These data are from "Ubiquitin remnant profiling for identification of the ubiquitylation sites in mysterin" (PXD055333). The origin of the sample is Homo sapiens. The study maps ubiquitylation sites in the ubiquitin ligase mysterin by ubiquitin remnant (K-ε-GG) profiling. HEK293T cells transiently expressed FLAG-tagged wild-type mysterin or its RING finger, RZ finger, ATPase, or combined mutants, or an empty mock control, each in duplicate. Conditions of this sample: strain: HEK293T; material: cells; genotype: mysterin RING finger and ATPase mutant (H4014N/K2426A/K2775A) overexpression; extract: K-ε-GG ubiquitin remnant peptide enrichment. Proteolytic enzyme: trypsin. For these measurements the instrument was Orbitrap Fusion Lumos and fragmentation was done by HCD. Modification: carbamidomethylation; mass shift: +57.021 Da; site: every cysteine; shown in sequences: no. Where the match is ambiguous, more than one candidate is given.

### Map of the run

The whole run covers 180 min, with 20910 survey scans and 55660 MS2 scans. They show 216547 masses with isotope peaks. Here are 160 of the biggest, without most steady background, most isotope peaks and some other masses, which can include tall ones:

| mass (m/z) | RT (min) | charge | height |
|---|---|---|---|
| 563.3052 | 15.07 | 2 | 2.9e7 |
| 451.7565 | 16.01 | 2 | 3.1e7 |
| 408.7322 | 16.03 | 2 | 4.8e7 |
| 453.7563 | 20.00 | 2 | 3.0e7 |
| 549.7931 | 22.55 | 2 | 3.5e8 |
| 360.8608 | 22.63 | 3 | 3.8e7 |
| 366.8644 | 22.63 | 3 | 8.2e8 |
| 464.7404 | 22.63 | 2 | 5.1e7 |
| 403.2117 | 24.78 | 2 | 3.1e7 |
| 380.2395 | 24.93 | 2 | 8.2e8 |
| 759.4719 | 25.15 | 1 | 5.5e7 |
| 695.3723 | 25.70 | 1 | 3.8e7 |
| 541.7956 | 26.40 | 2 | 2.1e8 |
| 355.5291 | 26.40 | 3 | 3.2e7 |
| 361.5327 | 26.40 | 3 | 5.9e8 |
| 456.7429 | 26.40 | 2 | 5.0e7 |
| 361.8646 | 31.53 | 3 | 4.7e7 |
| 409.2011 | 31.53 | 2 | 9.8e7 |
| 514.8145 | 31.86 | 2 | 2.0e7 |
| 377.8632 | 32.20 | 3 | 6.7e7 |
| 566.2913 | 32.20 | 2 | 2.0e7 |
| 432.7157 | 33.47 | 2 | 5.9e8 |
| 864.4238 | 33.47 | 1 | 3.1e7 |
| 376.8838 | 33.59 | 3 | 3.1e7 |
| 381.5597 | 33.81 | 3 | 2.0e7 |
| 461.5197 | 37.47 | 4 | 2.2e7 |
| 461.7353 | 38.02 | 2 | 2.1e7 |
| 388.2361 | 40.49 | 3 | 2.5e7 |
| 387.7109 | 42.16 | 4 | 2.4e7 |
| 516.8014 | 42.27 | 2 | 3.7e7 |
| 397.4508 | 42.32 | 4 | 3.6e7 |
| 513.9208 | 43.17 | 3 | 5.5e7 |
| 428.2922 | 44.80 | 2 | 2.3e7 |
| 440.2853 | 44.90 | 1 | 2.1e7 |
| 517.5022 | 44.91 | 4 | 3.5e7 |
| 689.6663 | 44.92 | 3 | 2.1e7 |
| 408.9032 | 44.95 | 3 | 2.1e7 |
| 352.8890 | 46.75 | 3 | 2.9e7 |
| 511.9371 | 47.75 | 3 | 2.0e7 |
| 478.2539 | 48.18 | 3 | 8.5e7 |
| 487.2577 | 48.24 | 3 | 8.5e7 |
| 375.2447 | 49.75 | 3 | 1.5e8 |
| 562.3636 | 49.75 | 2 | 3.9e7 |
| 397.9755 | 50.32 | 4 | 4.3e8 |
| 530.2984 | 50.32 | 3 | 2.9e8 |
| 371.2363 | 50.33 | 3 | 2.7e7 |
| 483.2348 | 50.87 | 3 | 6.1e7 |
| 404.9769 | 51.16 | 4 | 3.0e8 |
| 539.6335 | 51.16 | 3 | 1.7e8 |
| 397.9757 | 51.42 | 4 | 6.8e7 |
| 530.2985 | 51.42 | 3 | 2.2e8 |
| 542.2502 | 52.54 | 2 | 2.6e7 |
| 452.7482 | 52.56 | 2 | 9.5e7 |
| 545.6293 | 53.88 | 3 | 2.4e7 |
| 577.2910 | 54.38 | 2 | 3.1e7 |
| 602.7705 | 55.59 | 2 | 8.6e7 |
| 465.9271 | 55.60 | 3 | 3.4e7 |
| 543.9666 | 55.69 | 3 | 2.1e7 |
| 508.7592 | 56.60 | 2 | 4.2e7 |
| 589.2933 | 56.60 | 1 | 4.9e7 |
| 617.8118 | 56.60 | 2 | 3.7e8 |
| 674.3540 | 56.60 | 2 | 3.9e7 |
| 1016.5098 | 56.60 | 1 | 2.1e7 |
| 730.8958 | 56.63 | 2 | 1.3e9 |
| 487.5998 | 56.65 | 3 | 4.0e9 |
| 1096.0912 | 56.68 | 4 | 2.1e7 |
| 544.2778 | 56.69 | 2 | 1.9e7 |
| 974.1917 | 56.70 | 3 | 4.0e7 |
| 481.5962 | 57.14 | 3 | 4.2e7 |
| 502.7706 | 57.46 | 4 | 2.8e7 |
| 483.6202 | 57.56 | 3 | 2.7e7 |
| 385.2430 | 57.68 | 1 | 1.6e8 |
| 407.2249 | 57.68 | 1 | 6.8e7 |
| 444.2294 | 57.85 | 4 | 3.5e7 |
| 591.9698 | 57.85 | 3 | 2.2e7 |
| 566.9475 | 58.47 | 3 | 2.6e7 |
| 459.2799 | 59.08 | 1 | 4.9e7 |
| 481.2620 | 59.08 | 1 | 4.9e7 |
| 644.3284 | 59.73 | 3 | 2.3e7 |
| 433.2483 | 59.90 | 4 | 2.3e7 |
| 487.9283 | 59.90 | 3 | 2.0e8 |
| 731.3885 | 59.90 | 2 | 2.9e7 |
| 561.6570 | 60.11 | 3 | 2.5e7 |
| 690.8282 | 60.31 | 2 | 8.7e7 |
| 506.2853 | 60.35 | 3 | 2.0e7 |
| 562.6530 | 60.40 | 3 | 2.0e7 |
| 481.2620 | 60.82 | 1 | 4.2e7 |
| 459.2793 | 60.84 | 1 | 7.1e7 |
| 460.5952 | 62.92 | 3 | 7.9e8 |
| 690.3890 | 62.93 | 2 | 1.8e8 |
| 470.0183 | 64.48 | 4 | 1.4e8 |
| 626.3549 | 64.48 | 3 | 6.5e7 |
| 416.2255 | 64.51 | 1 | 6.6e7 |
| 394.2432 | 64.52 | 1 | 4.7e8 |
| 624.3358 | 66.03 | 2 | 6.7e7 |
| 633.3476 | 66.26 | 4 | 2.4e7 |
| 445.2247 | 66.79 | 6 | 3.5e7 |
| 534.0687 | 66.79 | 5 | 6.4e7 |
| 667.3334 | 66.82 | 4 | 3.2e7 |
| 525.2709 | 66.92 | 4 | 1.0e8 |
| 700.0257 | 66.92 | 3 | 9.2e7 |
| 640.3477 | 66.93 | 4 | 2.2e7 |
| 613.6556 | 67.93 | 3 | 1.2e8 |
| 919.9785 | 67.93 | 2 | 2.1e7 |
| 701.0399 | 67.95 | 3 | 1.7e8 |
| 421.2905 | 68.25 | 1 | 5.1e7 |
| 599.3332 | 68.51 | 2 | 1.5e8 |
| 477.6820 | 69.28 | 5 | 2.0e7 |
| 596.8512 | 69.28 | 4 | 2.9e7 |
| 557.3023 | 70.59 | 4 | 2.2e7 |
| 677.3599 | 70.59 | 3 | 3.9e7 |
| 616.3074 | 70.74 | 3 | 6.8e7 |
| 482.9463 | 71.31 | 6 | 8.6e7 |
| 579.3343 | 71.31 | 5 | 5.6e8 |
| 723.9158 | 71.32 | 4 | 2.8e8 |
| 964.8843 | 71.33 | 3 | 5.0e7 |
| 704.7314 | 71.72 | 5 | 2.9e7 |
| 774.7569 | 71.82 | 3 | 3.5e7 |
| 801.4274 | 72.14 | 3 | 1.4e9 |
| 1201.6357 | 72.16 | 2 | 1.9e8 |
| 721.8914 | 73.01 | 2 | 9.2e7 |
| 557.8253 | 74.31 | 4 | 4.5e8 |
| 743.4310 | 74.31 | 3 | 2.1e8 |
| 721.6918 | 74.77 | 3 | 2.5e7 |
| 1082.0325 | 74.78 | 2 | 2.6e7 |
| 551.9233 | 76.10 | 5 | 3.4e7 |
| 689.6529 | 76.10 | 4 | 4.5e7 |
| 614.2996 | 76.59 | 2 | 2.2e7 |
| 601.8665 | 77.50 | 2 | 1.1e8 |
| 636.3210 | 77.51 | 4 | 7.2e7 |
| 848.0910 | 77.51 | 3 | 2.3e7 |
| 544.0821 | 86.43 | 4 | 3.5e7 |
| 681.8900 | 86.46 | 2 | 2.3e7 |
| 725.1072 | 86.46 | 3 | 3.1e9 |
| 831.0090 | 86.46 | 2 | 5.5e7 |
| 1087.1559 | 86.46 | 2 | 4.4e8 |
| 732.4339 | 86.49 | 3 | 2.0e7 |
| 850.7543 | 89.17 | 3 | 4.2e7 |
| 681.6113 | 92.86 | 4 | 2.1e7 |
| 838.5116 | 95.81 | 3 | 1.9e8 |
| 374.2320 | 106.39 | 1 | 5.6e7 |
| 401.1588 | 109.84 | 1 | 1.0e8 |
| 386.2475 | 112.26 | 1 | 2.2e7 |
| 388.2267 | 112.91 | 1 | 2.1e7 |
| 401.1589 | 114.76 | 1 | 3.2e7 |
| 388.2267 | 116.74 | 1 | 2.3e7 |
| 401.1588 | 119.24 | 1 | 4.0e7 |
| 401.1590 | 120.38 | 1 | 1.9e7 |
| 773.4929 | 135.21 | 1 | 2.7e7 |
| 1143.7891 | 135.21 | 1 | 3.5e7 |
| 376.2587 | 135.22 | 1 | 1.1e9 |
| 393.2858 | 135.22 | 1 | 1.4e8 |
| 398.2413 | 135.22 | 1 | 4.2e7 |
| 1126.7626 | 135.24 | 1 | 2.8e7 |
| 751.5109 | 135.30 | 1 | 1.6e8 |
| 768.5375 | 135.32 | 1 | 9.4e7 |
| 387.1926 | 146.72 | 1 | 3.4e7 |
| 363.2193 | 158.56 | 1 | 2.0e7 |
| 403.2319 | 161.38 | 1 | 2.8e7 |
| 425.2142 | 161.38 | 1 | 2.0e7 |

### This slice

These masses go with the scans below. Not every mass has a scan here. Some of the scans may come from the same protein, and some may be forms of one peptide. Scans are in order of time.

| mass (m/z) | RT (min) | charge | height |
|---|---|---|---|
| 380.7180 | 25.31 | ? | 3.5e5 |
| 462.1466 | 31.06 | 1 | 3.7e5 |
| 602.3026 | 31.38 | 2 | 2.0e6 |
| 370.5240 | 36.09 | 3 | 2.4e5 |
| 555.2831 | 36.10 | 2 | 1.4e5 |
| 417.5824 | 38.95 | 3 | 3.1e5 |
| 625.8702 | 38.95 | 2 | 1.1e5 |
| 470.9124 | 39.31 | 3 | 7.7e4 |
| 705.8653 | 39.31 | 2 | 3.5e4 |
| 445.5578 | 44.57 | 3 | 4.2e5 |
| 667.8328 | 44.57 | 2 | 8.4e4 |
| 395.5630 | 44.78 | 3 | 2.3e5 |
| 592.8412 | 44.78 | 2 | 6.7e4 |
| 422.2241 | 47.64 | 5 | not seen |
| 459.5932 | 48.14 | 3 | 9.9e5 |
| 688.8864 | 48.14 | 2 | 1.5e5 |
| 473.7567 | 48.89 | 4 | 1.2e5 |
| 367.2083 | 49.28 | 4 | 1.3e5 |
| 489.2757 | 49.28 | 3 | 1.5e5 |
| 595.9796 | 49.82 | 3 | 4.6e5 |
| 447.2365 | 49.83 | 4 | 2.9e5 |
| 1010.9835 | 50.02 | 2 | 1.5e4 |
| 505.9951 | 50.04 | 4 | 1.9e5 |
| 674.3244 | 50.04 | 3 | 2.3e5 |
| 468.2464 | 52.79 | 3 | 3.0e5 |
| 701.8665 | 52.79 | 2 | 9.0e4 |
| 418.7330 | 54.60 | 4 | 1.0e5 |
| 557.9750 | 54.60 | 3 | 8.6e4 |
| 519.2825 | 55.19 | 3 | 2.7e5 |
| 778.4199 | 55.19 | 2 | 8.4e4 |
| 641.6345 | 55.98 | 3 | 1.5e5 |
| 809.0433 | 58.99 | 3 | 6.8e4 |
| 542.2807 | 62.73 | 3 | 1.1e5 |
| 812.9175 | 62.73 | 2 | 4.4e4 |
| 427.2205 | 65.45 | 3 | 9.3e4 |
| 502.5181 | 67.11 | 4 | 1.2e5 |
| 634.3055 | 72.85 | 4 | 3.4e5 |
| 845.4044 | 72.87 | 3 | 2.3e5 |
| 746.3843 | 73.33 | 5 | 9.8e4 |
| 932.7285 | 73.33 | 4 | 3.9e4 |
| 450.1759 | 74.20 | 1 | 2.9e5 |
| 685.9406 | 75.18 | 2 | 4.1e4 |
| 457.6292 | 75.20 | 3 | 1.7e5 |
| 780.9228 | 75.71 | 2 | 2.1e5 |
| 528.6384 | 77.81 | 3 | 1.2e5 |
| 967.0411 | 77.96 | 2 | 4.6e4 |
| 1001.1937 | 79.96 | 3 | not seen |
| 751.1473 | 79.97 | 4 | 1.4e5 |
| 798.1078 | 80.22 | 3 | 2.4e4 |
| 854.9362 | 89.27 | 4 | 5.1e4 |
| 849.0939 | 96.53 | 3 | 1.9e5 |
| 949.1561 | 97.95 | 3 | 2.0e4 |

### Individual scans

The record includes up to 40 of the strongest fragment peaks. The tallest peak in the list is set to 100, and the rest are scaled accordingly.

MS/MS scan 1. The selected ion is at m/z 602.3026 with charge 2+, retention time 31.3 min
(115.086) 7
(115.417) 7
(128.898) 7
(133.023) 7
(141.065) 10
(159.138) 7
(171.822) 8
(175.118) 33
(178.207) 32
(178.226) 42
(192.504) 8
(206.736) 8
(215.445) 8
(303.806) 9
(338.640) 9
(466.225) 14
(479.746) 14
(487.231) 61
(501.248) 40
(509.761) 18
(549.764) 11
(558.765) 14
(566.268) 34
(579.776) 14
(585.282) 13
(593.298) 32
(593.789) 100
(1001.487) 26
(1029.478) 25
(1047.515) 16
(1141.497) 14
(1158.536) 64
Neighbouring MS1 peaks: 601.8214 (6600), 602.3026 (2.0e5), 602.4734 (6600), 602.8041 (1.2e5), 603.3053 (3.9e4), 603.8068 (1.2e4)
Peptide call: no confident match

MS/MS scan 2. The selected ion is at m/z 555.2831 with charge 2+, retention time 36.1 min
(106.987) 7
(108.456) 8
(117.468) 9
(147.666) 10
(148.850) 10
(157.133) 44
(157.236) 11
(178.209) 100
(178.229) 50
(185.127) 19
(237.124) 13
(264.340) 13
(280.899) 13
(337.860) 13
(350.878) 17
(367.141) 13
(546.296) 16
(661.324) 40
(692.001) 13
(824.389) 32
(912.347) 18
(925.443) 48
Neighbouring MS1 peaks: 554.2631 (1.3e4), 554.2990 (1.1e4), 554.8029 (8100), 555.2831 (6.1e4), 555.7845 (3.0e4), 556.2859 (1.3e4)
Peptide call: ALTYDEK(+114.04)R [very high]
Explained peaks: {"157.133": "a2", "185.127": "b2", "546.296": "y3", "661.324": "y4", "824.389": "y5", "925.443": "y6"}

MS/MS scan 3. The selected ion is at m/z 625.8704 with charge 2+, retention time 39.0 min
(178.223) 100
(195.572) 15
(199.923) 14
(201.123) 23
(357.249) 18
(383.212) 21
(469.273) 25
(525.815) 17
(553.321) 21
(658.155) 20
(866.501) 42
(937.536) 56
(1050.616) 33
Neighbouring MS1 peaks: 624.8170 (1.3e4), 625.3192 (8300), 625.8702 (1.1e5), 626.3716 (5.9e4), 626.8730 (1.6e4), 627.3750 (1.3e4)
Peptide call: VTIAK(+114.04)AGIHAR [very high]
Explained peaks: {"201.123": "b2", "383.212": "y3", "469.273": "y8^2", "525.815": "y9^2", "553.321": "y5", "866.501": "y7", "937.536": "y8", "1050.616": "y9"}

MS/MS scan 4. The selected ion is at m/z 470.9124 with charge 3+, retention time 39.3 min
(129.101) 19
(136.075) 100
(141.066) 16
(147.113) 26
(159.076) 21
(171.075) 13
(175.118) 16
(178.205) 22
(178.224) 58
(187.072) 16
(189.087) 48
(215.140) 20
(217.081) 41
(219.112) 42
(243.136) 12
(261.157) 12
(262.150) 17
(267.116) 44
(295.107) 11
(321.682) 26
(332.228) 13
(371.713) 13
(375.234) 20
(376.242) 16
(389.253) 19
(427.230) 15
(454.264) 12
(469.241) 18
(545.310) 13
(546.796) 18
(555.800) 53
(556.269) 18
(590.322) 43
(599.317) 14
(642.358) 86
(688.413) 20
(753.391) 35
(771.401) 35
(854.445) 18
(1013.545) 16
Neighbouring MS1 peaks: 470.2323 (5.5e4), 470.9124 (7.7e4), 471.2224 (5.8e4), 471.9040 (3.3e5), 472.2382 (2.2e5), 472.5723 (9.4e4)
Peptide call: IENSLTYSK(+114.04)NK [very high]
Explained peaks: {"129.101": "y1-H2O", "136.075": "imm. Y", "147.113": "y1", "215.140": "a2", "243.136": "b2", "261.157": "y2", "590.322": "y4", "753.391": "y5", "854.445": "y6"}

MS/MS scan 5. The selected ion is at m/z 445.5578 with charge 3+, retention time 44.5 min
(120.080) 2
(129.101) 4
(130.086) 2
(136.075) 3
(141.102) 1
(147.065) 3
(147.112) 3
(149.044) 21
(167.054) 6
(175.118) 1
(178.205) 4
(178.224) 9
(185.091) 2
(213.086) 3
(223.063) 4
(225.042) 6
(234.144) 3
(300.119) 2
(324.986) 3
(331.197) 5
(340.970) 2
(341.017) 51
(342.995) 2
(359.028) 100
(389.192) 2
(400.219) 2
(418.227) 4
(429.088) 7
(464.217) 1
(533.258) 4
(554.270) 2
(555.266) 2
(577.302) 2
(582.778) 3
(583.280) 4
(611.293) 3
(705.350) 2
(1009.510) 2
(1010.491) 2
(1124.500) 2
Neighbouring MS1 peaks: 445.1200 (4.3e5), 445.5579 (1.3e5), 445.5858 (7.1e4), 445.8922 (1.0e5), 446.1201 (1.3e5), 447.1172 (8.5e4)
Peptide call: LPDSFK(+114.04)DSPSK [high]
Explained peaks: {"120.080": "imm. F", "129.101": "y1-H2O", "130.086": "y1-NH3", "147.112": "y1", "234.144": "y2", "331.197": "y3", "400.219": "y4-H2O", "418.227": "y4", "533.258": "y5", "611.293": "y10^2", "1009.510": "y8", "1124.500": "y9"}

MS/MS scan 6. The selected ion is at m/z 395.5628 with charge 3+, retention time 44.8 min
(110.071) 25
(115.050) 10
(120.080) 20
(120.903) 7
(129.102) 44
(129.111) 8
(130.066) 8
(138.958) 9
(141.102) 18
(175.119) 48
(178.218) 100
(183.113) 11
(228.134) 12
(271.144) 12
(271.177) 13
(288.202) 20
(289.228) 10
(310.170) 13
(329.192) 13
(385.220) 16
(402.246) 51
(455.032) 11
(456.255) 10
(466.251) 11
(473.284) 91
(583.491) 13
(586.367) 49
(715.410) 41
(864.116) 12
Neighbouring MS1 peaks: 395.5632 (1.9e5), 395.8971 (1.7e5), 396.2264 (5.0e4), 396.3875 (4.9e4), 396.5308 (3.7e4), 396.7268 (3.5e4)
Peptide call: INK(+114.04)ELANIR [very high]
Explained peaks: {"175.119": "y1", "228.134": "b2", "271.177": "y2-NH3", "288.202": "y2", "385.220": "y3-NH3", "402.246": "y3", "456.255": "y4-NH3", "473.284": "y4", "586.367": "y5", "715.410": "y6"}

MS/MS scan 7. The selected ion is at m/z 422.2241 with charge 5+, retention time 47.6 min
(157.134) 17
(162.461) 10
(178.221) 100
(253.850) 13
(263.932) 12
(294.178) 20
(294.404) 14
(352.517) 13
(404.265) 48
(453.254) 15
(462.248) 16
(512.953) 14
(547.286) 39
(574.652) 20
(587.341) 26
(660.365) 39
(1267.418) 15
Peptide call: NSQK(+114.04)IDRLDGAHAPELTK [low]
Explained peaks: {"294.178": "y5^2", "453.254": "y9-H2O^2", "462.248": "y9^2", "587.341": "y5"}

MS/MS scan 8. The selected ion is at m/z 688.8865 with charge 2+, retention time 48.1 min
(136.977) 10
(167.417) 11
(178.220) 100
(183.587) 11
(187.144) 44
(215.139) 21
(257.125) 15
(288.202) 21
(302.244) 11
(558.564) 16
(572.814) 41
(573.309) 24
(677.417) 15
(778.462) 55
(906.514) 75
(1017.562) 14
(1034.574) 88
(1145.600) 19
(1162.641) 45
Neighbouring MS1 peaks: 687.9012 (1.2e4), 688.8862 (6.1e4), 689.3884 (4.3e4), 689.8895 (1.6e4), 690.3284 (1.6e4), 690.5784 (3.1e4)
Peptide call: TLQQQTFK(+114.04)IR [very high]
Explained peaks: {"187.144": "a2", "215.139": "b2", "257.125": "int(QQ)", "288.202": "y2", "572.814": "y8-H2O^2", "573.309": "y8-NH3^2", "677.417": "y4", "778.462": "y5", "906.514": "y6", "1017.562": "y7-NH3", "1034.574": "y7", "1145.600": "y8-NH3", "1162.641": "y8"}

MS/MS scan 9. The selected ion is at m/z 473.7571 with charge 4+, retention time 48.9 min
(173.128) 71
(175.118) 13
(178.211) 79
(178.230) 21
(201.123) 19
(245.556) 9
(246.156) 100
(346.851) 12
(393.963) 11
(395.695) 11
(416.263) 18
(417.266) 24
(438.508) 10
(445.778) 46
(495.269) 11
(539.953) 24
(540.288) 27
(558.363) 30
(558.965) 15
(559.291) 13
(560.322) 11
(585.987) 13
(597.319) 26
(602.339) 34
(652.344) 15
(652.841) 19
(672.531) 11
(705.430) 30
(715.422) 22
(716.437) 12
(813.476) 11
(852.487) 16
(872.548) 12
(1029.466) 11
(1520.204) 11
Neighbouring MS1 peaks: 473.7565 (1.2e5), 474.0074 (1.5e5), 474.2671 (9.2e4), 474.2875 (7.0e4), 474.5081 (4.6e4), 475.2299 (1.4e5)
Peptide call: TVQK(+114.04)QGFHHLWLQR [very high]
Explained peaks: {"173.128": "a2", "175.118": "y1", "201.123": "b2", "416.263": "y3", "495.269": "y7^2", "597.319": "y9^2", "602.339": "y4", "652.841": "y10-NH3^2", "715.422": "y5", "852.487": "y6"}

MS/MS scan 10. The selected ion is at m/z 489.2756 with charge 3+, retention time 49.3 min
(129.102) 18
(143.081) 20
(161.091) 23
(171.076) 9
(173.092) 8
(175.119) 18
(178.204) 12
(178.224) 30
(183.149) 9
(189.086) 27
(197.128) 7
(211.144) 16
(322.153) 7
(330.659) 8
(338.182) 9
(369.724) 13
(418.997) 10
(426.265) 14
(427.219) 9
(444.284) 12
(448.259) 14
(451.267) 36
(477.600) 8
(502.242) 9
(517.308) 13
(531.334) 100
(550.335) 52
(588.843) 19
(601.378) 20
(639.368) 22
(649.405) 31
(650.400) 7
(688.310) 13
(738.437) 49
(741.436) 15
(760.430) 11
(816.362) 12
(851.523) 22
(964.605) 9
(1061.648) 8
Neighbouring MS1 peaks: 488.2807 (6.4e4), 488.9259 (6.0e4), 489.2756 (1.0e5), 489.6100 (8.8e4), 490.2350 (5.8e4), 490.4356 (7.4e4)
Peptide call: STTDPLIHK(+114.04)IAR [very high]
Explained peaks: {"161.091": "a2", "171.076": "b2-H2O", "175.119": "y1", "183.149": "int(PL-CO)", "189.086": "b2", "211.144": "int(PL)", "369.724": "y5^2", "426.265": "y6^2", "427.219": "int(TDPL)", "531.334": "y8^2", "588.843": "y9^2", "601.378": "y4", "639.368": "y10^2", "738.437": "y5", "851.523": "y6", "964.605": "y7", "1061.648": "y8"}

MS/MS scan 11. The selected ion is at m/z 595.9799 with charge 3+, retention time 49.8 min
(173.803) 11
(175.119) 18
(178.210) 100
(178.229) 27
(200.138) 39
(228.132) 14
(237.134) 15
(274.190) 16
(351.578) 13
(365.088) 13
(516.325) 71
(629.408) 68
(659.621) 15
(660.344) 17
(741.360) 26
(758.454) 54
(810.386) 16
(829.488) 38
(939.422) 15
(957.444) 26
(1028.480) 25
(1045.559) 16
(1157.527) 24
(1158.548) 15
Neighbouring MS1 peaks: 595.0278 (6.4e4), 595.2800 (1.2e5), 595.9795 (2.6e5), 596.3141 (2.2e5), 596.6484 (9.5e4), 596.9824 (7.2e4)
Peptide call: NIVHNYSEAEIK(+114.04)VR [very high]
Explained peaks: {"175.119": "y1", "200.138": "a2", "228.132": "b2", "237.134": "int(VH)", "274.190": "y2", "516.325": "y3", "629.408": "y4", "741.360": "b6", "758.454": "y5", "810.386": "b7-H2O", "829.488": "y6", "939.422": "b8-H2O", "957.444": "b8", "1028.480": "b9", "1045.559": "y8", "1157.527": "b10"}

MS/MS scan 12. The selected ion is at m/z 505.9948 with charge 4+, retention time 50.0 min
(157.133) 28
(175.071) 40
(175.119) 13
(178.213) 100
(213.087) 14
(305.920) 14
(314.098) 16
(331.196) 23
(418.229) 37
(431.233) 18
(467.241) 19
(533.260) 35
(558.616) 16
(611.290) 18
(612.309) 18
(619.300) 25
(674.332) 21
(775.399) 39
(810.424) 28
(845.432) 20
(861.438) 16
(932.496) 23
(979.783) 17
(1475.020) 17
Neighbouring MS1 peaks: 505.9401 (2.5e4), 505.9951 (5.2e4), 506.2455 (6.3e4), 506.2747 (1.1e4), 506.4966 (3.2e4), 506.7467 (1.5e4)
Compared with scan 5, the neutral mass is about 686.30 Da heavier. Shared peaks include that scan's y3, y4, y5 and y10^2.
Peptide call: DSEAQRLPDSFK(+114.04)DSPSK [high]
Explained peaks: {"175.071": "a2", "314.098": "b3-H2O", "331.196": "y3", "418.229": "y4", "533.260": "y5", "611.290": "y10^2", "775.399": "y6", "845.432": "y14^2"}

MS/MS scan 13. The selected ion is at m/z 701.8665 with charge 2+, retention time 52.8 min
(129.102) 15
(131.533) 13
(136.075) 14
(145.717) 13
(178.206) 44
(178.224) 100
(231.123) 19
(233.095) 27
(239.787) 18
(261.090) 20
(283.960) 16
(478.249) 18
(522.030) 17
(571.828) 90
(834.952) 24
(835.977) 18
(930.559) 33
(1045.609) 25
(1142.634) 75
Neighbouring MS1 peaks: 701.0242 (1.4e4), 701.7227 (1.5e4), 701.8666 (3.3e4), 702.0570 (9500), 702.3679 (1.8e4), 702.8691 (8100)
Peptide call: MEPDETVK(+114.04)VLK [high]
Explained peaks: {"129.102": "y1-H2O", "233.095": "a2", "261.090": "b2", "571.828": "y9^2", "930.559": "y7", "1045.609": "y8", "1142.634": "y9"}

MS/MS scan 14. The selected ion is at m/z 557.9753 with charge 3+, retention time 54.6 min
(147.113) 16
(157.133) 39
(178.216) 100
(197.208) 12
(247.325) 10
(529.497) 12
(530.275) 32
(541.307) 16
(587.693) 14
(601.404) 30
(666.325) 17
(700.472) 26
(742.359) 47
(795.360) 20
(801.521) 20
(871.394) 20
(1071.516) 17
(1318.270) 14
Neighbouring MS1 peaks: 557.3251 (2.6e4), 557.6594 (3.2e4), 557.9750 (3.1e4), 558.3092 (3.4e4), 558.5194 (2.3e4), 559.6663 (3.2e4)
Peptide call: IRMEPDETVK(+114.04)VLK [very high]
Explained peaks: {"147.113": "y1", "530.275": "b4", "601.404": "y4", "700.472": "y5", "742.359": "b6", "801.521": "y6", "871.394": "b7", "1071.516": "b9"}

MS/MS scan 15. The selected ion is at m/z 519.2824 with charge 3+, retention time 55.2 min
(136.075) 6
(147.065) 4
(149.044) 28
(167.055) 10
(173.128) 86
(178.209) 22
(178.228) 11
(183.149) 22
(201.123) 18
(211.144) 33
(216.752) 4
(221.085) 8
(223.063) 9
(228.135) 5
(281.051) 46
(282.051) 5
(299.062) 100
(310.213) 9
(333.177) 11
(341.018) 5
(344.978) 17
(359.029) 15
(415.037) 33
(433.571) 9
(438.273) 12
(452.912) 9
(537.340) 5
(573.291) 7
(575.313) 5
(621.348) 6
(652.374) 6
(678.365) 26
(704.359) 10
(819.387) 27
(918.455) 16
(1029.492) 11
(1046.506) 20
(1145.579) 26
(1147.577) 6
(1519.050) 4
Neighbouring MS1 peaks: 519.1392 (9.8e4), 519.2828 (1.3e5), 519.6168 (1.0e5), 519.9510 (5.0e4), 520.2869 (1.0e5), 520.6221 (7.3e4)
Peptide call: SLPLVQVDEK(+114.04)GEK [high]
Explained peaks: {"173.128": "a2", "201.123": "b2", "310.213": "int(PLV)", "333.177": "y3", "438.273": "int(PLVQ)", "537.340": "int(PLVQV)", "573.291": "y9^2", "575.313": "y4", "678.365": "y11^2", "704.359": "y5", "819.387": "y6", "918.455": "y7", "1029.492": "y8-NH3", "1046.506": "y8", "1145.579": "y9"}

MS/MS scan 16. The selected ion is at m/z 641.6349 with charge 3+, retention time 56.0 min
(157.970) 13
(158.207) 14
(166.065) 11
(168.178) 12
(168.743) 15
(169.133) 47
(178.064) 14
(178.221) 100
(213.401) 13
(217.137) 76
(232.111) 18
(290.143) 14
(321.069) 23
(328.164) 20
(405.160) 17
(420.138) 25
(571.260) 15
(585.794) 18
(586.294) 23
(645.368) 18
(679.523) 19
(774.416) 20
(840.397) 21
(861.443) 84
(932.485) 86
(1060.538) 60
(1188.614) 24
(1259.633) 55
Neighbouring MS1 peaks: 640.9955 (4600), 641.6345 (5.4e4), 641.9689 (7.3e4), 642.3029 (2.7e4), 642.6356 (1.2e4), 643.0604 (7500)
Peptide call: IMCCVAQQASEK(+114.04)IDR [very high]
Explained peaks: {"217.137": "a2", "290.143": "y2", "321.069": "int(CC)", "328.164": "int(AQQ)", "405.160": "b3", "420.138": "int(CCV)", "585.794": "y9-H2O^2", "586.294": "y9-NH3^2", "645.368": "y4", "774.416": "y5", "861.443": "y6", "932.485": "y7", "1060.538": "y8", "1188.614": "y9", "1259.633": "y10"}

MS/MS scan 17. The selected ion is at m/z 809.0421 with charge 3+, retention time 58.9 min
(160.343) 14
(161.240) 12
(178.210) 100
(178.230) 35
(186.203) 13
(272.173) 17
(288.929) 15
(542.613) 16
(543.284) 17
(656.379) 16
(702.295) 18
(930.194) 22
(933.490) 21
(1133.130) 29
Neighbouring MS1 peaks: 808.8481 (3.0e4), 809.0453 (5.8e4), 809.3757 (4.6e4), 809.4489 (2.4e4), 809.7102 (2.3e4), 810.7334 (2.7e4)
Peptide call: WLTK(+114.04)CADDSETANYISAHTK [low]
Explained peaks: {"272.173": "a2", "543.284": "y5", "656.379": "y6", "702.295": "b11-H2O^2", "933.490": "y8"}

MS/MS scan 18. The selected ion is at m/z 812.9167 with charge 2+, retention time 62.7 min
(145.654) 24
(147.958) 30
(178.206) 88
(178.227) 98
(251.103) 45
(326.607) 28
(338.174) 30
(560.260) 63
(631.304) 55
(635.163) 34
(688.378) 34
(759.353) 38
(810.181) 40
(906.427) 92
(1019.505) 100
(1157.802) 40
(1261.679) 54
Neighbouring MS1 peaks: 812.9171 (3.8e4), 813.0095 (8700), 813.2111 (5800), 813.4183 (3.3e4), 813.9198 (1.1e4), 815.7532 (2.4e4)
Peptide call: SYIK(+114.04)LFQAPCQR [very high]
Explained peaks: {"251.103": "b2", "560.260": "y4", "631.304": "y5", "759.353": "y6", "906.427": "y7", "1019.505": "y8"}

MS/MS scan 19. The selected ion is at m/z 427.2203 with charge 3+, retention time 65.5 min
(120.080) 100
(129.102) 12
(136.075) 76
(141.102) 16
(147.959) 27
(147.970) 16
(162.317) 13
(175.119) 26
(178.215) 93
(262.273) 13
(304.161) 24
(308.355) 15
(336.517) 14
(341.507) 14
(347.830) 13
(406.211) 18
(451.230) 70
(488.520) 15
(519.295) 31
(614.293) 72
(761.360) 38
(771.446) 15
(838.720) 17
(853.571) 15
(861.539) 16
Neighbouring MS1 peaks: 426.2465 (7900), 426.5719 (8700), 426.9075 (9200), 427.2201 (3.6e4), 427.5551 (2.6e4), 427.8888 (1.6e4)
Peptide call: K(+114.04)YLFYFER [very high]
Explained peaks: {"120.080": "imm. F", "136.075": "imm. Y", "175.119": "y1", "304.161": "y2", "406.211": "b2", "451.230": "y3", "519.295": "b3", "614.293": "y4", "761.360": "y5"}

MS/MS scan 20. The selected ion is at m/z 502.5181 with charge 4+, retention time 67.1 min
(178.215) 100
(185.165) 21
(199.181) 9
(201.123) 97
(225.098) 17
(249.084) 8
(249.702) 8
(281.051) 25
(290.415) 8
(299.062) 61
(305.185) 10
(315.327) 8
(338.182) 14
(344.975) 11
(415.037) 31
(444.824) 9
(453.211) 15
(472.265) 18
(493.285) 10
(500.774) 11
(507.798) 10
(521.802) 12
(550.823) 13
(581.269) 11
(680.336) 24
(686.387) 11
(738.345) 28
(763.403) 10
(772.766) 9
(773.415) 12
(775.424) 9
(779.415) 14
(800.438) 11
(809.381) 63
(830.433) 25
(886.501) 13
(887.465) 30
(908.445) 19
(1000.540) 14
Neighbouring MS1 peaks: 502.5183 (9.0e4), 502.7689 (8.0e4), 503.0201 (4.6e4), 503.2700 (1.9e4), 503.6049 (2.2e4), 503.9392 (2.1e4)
Peptide call: VTVTDFGLAKQKQENSK(+114.04) [low]; or VTVTDFGLAKQK(+114.04)QENSK [very low]; or VTVTDFGLAK(+114.04)QKQENSK [very low]
Localization is not certain.
Explained peaks, taking the likeliest candidate: {"201.123": "b2", "773.415": "b14^2", "830.433": "b15^2"}

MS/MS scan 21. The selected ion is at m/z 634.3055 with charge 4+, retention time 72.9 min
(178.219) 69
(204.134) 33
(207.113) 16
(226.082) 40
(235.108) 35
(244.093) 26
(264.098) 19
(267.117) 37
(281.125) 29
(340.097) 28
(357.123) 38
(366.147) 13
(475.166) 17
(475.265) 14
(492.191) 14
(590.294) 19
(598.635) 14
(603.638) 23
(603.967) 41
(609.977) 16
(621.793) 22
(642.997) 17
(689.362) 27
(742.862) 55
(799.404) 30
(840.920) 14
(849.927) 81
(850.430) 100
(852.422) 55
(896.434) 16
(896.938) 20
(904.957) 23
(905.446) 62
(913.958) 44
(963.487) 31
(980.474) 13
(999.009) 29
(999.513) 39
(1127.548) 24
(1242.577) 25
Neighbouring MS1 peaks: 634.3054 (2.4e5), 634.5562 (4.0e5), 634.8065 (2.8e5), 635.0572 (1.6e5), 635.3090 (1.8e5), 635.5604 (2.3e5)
Peptide call: ENMYAVQTLK(+114.04)DFQYVDRDGK [very high]
Explained peaks: {"204.134": "y2", "207.113": "int(YA-CO)", "226.082": "b2-H2O", "235.108": "int(YA)", "244.093": "b2", "357.123": "b3-H2O", "366.147": "int(MYA)", "475.265": "y4", "590.294": "y5", "621.793": "y10^2", "689.362": "y6", "742.862": "y11^2", "799.404": "y12^2", "840.920": "y13-H2O^2", "849.927": "y13^2", "850.430": "y13^2 M+1", "852.422": "y7", "904.957": "y14-H2O^2", "905.446": "y14-NH3^2", "913.958": "y14^2", "963.487": "y15^2", "980.474": "y8", "999.009": "y16^2", "999.513": "y16^2 M+1", "1127.548": "y9", "1242.577": "y10"}

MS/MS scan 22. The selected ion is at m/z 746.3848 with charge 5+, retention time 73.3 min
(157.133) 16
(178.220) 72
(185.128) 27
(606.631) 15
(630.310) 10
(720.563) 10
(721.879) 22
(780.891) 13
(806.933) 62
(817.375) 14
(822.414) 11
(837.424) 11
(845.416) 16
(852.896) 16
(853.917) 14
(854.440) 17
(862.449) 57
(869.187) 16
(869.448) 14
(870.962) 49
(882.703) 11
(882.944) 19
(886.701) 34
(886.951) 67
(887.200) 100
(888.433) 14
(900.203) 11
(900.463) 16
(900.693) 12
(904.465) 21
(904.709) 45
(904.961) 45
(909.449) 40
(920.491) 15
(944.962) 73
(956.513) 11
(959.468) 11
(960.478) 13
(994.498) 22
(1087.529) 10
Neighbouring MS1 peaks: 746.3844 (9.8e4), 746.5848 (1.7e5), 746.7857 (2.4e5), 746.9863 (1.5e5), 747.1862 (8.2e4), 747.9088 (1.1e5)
Peptide call: LAAQENRPVTDHLDEQAVQGLK(+114.04)QIHQQLYDR [high]
Explained peaks: {"157.133": "a2", "185.128": "b2", "606.631": "b16^3", "630.310": "b17^3", "721.879": "y10^2", "780.891": "b14^2", "806.933": "y12^2", "822.414": "y6", "845.416": "b15^2", "862.449": "b8-H2O", "870.962": "y13^2", "909.449": "b16^2", "920.491": "y14^2", "944.962": "b17^2", "959.468": "y7", "960.478": "y7 M+1", "994.498": "b18^2"}

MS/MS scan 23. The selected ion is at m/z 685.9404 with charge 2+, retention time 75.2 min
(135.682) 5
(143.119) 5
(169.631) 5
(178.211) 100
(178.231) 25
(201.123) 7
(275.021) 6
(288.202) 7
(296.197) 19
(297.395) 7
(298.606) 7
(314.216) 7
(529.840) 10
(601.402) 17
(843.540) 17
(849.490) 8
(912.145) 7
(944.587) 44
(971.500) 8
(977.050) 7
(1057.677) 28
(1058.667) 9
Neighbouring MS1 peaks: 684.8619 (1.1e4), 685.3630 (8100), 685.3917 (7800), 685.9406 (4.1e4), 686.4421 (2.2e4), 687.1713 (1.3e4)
Peptide call: LSILTK(+114.04)SLLLR [very high]
Explained peaks: {"201.123": "b2", "288.202": "y2", "296.197": "b3-H2O", "601.402": "y5", "843.540": "y6", "944.587": "y7", "1057.677": "y8"}

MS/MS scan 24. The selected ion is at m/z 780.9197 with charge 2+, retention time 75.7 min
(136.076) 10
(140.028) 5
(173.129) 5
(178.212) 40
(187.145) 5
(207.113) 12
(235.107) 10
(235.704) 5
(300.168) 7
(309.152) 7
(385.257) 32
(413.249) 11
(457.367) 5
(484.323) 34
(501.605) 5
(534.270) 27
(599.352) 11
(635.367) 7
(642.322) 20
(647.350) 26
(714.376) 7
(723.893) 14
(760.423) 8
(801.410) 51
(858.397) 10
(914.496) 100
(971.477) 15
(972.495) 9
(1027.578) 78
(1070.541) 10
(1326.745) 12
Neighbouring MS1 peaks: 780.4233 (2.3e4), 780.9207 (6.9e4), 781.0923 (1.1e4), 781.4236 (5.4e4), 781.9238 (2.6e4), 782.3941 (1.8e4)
Peptide call: YAGK(+114.04)ILSDDVPIR [very high]
Explained peaks: {"136.076": "imm. Y", "207.113": "a2", "235.107": "b2", "300.168": "int(GK(+114.04))", "385.257": "y3", "413.249": "int(GK(+114.04)I)", "484.323": "y4", "534.270": "b4", "599.352": "y5", "635.367": "y10^2", "647.350": "b5", "714.376": "y6", "760.423": "b6", "801.410": "y7", "914.496": "y8", "1027.578": "y9", "1326.745": "y11"}

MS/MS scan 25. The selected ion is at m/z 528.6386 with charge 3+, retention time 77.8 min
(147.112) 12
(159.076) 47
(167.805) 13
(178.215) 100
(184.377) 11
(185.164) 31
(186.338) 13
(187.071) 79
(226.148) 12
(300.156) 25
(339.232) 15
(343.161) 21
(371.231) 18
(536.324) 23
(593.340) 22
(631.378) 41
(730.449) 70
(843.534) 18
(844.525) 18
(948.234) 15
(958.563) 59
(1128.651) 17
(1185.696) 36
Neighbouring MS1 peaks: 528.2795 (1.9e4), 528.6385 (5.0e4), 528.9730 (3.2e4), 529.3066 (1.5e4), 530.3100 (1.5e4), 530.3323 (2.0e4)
Peptide call: GELVGGLDIVK(+114.04)ELK [very high]
Explained peaks: {"147.112": "y1", "159.076": "a2", "187.071": "b2", "300.156": "b3", "343.161": "int(GGLD)", "371.231": "y3-H2O", "536.324": "y8^2", "593.340": "y10^2", "631.378": "y4", "730.449": "y5", "843.534": "y6", "958.563": "y7", "1128.651": "y9", "1185.696": "y10"}

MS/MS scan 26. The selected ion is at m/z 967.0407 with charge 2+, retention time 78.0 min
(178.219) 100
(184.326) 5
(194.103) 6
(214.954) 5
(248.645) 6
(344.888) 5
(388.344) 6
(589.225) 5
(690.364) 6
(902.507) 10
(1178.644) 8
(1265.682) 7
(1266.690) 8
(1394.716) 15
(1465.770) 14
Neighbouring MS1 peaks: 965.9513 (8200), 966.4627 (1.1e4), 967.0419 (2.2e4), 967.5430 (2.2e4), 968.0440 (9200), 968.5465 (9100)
Peptide call: ILQIAESYLIVSDK(+114.04)AR [high]
Explained peaks: {"690.364": "y5", "902.507": "y7", "1178.644": "y9", "1265.682": "y10", "1266.690": "y10 M+1", "1394.716": "y11", "1465.770": "y12"}

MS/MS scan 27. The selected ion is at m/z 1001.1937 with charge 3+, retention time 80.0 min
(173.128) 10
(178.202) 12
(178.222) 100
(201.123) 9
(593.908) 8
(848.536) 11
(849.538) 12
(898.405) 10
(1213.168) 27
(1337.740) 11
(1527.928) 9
Peptide call: SLESCPGETVVAEDPAGLK(+114.04)VPLLLHQK [low]
Explained peaks: {"173.128": "a2", "201.123": "b2", "848.536": "y7", "849.538": "y7 M+1", "1213.168": "y22^2", "1527.928": "y13"}

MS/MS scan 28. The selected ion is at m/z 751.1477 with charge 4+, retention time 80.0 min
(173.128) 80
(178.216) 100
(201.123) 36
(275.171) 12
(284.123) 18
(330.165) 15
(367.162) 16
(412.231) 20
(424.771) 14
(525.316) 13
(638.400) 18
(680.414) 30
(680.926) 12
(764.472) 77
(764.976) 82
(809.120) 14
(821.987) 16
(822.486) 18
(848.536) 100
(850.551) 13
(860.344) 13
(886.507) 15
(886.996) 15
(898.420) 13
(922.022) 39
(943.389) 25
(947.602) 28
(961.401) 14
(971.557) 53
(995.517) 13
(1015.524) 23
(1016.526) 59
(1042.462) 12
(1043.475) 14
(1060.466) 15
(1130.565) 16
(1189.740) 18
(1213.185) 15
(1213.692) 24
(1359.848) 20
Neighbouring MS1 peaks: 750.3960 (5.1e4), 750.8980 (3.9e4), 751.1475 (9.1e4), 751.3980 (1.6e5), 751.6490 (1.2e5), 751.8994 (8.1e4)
Peptide call: SLESCPGETVVAEDPAGLK(+114.04)VPLLLHQK [very high]
Explained peaks: {"173.128": "a2", "201.123": "b2", "275.171": "y2", "284.123": "int(PGE)", "330.165": "b3", "412.231": "y3", "424.771": "y7^2", "525.316": "y4", "638.400": "y5", "764.472": "y13^2", "764.976": "y13^2 M+1", "809.120": "y22^3", "821.987": "y14^2", "822.486": "y14^2 M+1", "848.536": "y7", "860.344": "b8", "886.507": "y15^2", "922.022": "y16^2", "943.389": "b9-H2O", "947.602": "y8", "961.401": "b9", "971.557": "y17^2", "1042.462": "b10-H2O", "1043.475": "b10-H2O M+1", "1060.466": "b10", "1189.740": "y9", "1213.185": "y22^2", "1213.692": "y22^2 M+1", "1359.848": "y11"}

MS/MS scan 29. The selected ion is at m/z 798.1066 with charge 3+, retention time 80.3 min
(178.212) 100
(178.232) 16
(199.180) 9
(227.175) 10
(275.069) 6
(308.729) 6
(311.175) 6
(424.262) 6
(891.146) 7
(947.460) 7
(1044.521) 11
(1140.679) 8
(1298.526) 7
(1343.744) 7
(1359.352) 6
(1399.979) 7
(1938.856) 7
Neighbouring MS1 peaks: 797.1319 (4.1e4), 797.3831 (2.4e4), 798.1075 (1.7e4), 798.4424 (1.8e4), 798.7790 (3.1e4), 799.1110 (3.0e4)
Peptide call: NPVLLK(+114.04)ILSQQPVETEEVNK [low]
Explained peaks: {"311.175": "b3", "424.262": "b4", "947.460": "y8", "1044.521": "y9"}

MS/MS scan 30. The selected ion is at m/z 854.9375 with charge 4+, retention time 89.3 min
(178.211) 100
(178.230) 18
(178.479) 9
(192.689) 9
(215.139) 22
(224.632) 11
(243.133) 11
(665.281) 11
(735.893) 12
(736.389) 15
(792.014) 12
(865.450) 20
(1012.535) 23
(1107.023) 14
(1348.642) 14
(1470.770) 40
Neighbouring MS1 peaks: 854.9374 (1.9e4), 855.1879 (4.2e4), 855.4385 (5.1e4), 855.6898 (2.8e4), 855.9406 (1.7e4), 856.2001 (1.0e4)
Peptide call: LEAEGVPEVSEKYEISSVPTFLFFK(+114.04)NSQK [low]
Explained peaks: {"215.139": "a2", "243.133": "b2", "735.893": "y11^2", "736.389": "y11^2 M+1", "865.450": "y6", "1470.770": "y11"}

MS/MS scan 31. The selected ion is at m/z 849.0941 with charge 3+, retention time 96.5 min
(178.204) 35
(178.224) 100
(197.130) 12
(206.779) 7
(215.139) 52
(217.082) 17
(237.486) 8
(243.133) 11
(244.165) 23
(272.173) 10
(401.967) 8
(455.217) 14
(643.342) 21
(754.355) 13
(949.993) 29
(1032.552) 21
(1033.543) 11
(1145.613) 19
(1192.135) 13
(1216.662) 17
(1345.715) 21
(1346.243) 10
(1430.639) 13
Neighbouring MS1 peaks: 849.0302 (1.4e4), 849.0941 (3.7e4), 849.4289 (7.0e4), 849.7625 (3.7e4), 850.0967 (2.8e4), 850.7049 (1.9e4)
Peptide call: EISESTPVEEVEALFK(+114.04)GDNLPK [high]
Explained peaks: {"197.130": "int(PV)", "215.139": "a2", "217.082": "int(SE)", "243.133": "b2", "244.165": "y2", "643.342": "y6", "949.993": "y16^2", "1032.552": "y8", "1145.613": "y9", "1216.662": "y10", "1345.715": "y11"}

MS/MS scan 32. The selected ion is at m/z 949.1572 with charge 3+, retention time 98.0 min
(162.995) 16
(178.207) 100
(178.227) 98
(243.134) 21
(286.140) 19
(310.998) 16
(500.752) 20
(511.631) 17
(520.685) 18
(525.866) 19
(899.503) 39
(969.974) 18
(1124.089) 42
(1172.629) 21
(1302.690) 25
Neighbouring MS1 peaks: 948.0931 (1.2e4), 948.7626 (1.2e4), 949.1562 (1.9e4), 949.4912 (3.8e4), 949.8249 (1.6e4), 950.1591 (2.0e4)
Peptide call: LEAEGVPEVSEKYEISSVPTFLFFK [low]
Explained peaks: {"243.134": "b2", "286.140": "int(EGV)", "899.503": "y7", "1124.089": "y19^2", "1172.629": "y10"}

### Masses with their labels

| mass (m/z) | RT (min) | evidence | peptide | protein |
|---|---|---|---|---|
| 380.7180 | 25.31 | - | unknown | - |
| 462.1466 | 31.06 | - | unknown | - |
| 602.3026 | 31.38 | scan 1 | unknown | - |
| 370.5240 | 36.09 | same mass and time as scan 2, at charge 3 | ALTYDEK(+114.04)R | TBCD |
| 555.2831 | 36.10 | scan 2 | ALTYDEK(+114.04)R | TBCD |
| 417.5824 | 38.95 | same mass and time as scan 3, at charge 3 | VTIAK(+114.04)AGIHAR | MCM3 |
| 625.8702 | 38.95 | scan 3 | VTIAK(+114.04)AGIHAR | MCM3 |
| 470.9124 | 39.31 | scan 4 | IENSLTYSK(+114.04)NK | ELMOD2 |
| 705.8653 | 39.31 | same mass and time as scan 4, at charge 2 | IENSLTYSK(+114.04)NK | ELMOD2 |
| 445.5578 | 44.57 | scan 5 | LPDSFK(+114.04)DSPSK | STOM |
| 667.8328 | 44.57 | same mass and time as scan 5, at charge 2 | LPDSFK(+114.04)DSPSK | STOM |
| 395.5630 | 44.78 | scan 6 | INK(+114.04)ELANIR | AP2A2 (or a close relative) |
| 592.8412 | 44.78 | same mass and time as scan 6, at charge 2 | INK(+114.04)ELANIR | AP2A2 (or a close relative) |
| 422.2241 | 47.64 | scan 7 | NSQK(+114.04)IDRLDGAHAPELTK (uncertain) | GLRX3, if the peptide is right |
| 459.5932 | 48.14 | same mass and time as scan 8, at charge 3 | TLQQQTFK(+114.04)IR | RAD23A |
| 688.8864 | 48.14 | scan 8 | TLQQQTFK(+114.04)IR | RAD23A |
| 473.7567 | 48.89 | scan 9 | TVQK(+114.04)QGFHHLWLQR | UTP4 |
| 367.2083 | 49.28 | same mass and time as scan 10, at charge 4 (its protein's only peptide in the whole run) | STTDPLIHK(+114.04)IAR | GPRASP3 (rests on one peptide) |
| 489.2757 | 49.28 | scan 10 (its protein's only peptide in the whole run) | STTDPLIHK(+114.04)IAR | GPRASP3 (rests on one peptide) |
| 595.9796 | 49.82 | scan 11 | NIVHNYSEAEIK(+114.04)VR | EPN1 (or a close relative) |
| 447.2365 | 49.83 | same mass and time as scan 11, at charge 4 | NIVHNYSEAEIK(+114.04)VR | EPN1 (or a close relative) |
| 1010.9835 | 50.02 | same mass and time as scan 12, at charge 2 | DSEAQRLPDSFK(+114.04)DSPSK | STOM |
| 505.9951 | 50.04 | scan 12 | DSEAQRLPDSFK(+114.04)DSPSK | STOM |
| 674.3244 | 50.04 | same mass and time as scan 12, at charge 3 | DSEAQRLPDSFK(+114.04)DSPSK | STOM |
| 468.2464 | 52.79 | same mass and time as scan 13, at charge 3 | MEPDETVK(+114.04)VLK | RAD23A |
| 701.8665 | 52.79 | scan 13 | MEPDETVK(+114.04)VLK | RAD23A |
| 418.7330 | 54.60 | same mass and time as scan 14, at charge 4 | IRMEPDETVK(+114.04)VLK | RAD23A |
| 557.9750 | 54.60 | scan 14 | IRMEPDETVK(+114.04)VLK | RAD23A |
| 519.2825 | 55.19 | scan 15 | SLPLVQVDEK(+114.04)GEK | LARP4B |
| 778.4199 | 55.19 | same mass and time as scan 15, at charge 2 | SLPLVQVDEK(+114.04)GEK | LARP4B |
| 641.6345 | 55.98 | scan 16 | IMCCVAQQASEK(+114.04)IDR | TBCD |
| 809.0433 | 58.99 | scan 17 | WLTK(+114.04)CADDSETANYISAHTK (uncertain) | ARIH2, if the peptide is right |
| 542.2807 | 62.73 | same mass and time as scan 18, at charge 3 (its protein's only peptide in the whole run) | SYIK(+114.04)LFQAPCQR | MED27 (rests on one peptide) |
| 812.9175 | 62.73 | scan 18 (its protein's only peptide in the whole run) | SYIK(+114.04)LFQAPCQR | MED27 (rests on one peptide) |
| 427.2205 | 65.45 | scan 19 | K(+114.04)YLFYFER | ARIH2 |
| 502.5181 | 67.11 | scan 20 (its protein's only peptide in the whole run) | VTVTDFGLAKQKQENSK(+114.04) (only a guess) | NEK10, if the peptide is right (rests on one peptide) |
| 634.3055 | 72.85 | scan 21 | ENMYAVQTLK(+114.04)DFQYVDRDGK | EPN1 |
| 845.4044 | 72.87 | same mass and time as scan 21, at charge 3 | ENMYAVQTLK(+114.04)DFQYVDRDGK | EPN1 |
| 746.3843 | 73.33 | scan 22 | LAAQENRPVTDHLDEQAVQGLK(+114.04)QIHQQLYDR | TBCD |
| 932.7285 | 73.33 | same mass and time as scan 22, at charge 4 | LAAQENRPVTDHLDEQAVQGLK(+114.04)QIHQQLYDR | TBCD |
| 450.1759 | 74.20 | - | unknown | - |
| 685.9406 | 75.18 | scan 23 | LSILTK(+114.04)SLLLR | TTF2 |
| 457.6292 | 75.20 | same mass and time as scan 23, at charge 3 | LSILTK(+114.04)SLLLR | TTF2 |
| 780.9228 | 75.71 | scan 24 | YAGK(+114.04)ILSDDVPIR | RAD23A |
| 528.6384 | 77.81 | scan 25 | GELVGGLDIVK(+114.04)ELK | GLRX3 |
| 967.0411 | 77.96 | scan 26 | ILQIAESYLIVSDK(+114.04)AR | TBCD |
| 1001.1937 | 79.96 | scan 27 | SLESCPGETVVAEDPAGLK(+114.04)VPLLLHQK (uncertain) | TTF2, if the peptide is right |
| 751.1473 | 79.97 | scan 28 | SLESCPGETVVAEDPAGLK(+114.04)VPLLLHQK | TTF2 |
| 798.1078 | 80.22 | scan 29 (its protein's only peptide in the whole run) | NPVLLK(+114.04)ILSQQPVETEEVNK (uncertain) | RLF, if the peptide is right (rests on one peptide) |
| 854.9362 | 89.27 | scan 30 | LEAEGVPEVSEKYEISSVPTFLFFK(+114.04)NSQK (uncertain) | GLRX3, if the peptide is right |
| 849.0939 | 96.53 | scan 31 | EISESTPVEEVEALFK(+114.04)GDNLPK | LARP4B |
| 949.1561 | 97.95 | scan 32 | LEAEGVPEVSEKYEISSVPTFLFFK (uncertain) | GLRX3, if the peptide is right |

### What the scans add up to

- Scans 2, 16, 22 and 26: 4 peptides of Tubulin-specific chaperone D (TBCD, Q9BTW9). These scans cover residues 189-204, 447-454, 635-665 and 902-916 of its 1192 residues.
- Scans 5 and 12: 2 peptides of Stomatin (STOM, P27105). These scans cover residues 9-25 of its 288 residues.
- Scans 8, 13, 14 and 24: 4 peptides of UV excision repair protein RAD23 homolog A (RAD23A, P54725). These scans cover residues 9-29 and 50-62 of its 363 residues.
- Scans 11 and 21: 2 peptides of Epsin-1 (EPN1, Q9Y6I3). These scans cover residues 12-25 and 98-117 of its 576 residues. 1 of the peptides could also come from a close relative.
- Scans 15 and 31: 2 peptides of La-related protein 4B (LARP4B, Q92615). These scans cover residues 216-228 and 242-263 of its 738 residues.
- Scans 23 and 28: 2 peptides of Transcription termination factor 2 (TTF2, Q9UNY4). These scans cover residues 549-575 and 809-819 of its 1162 residues. Scan 27 may belong here too.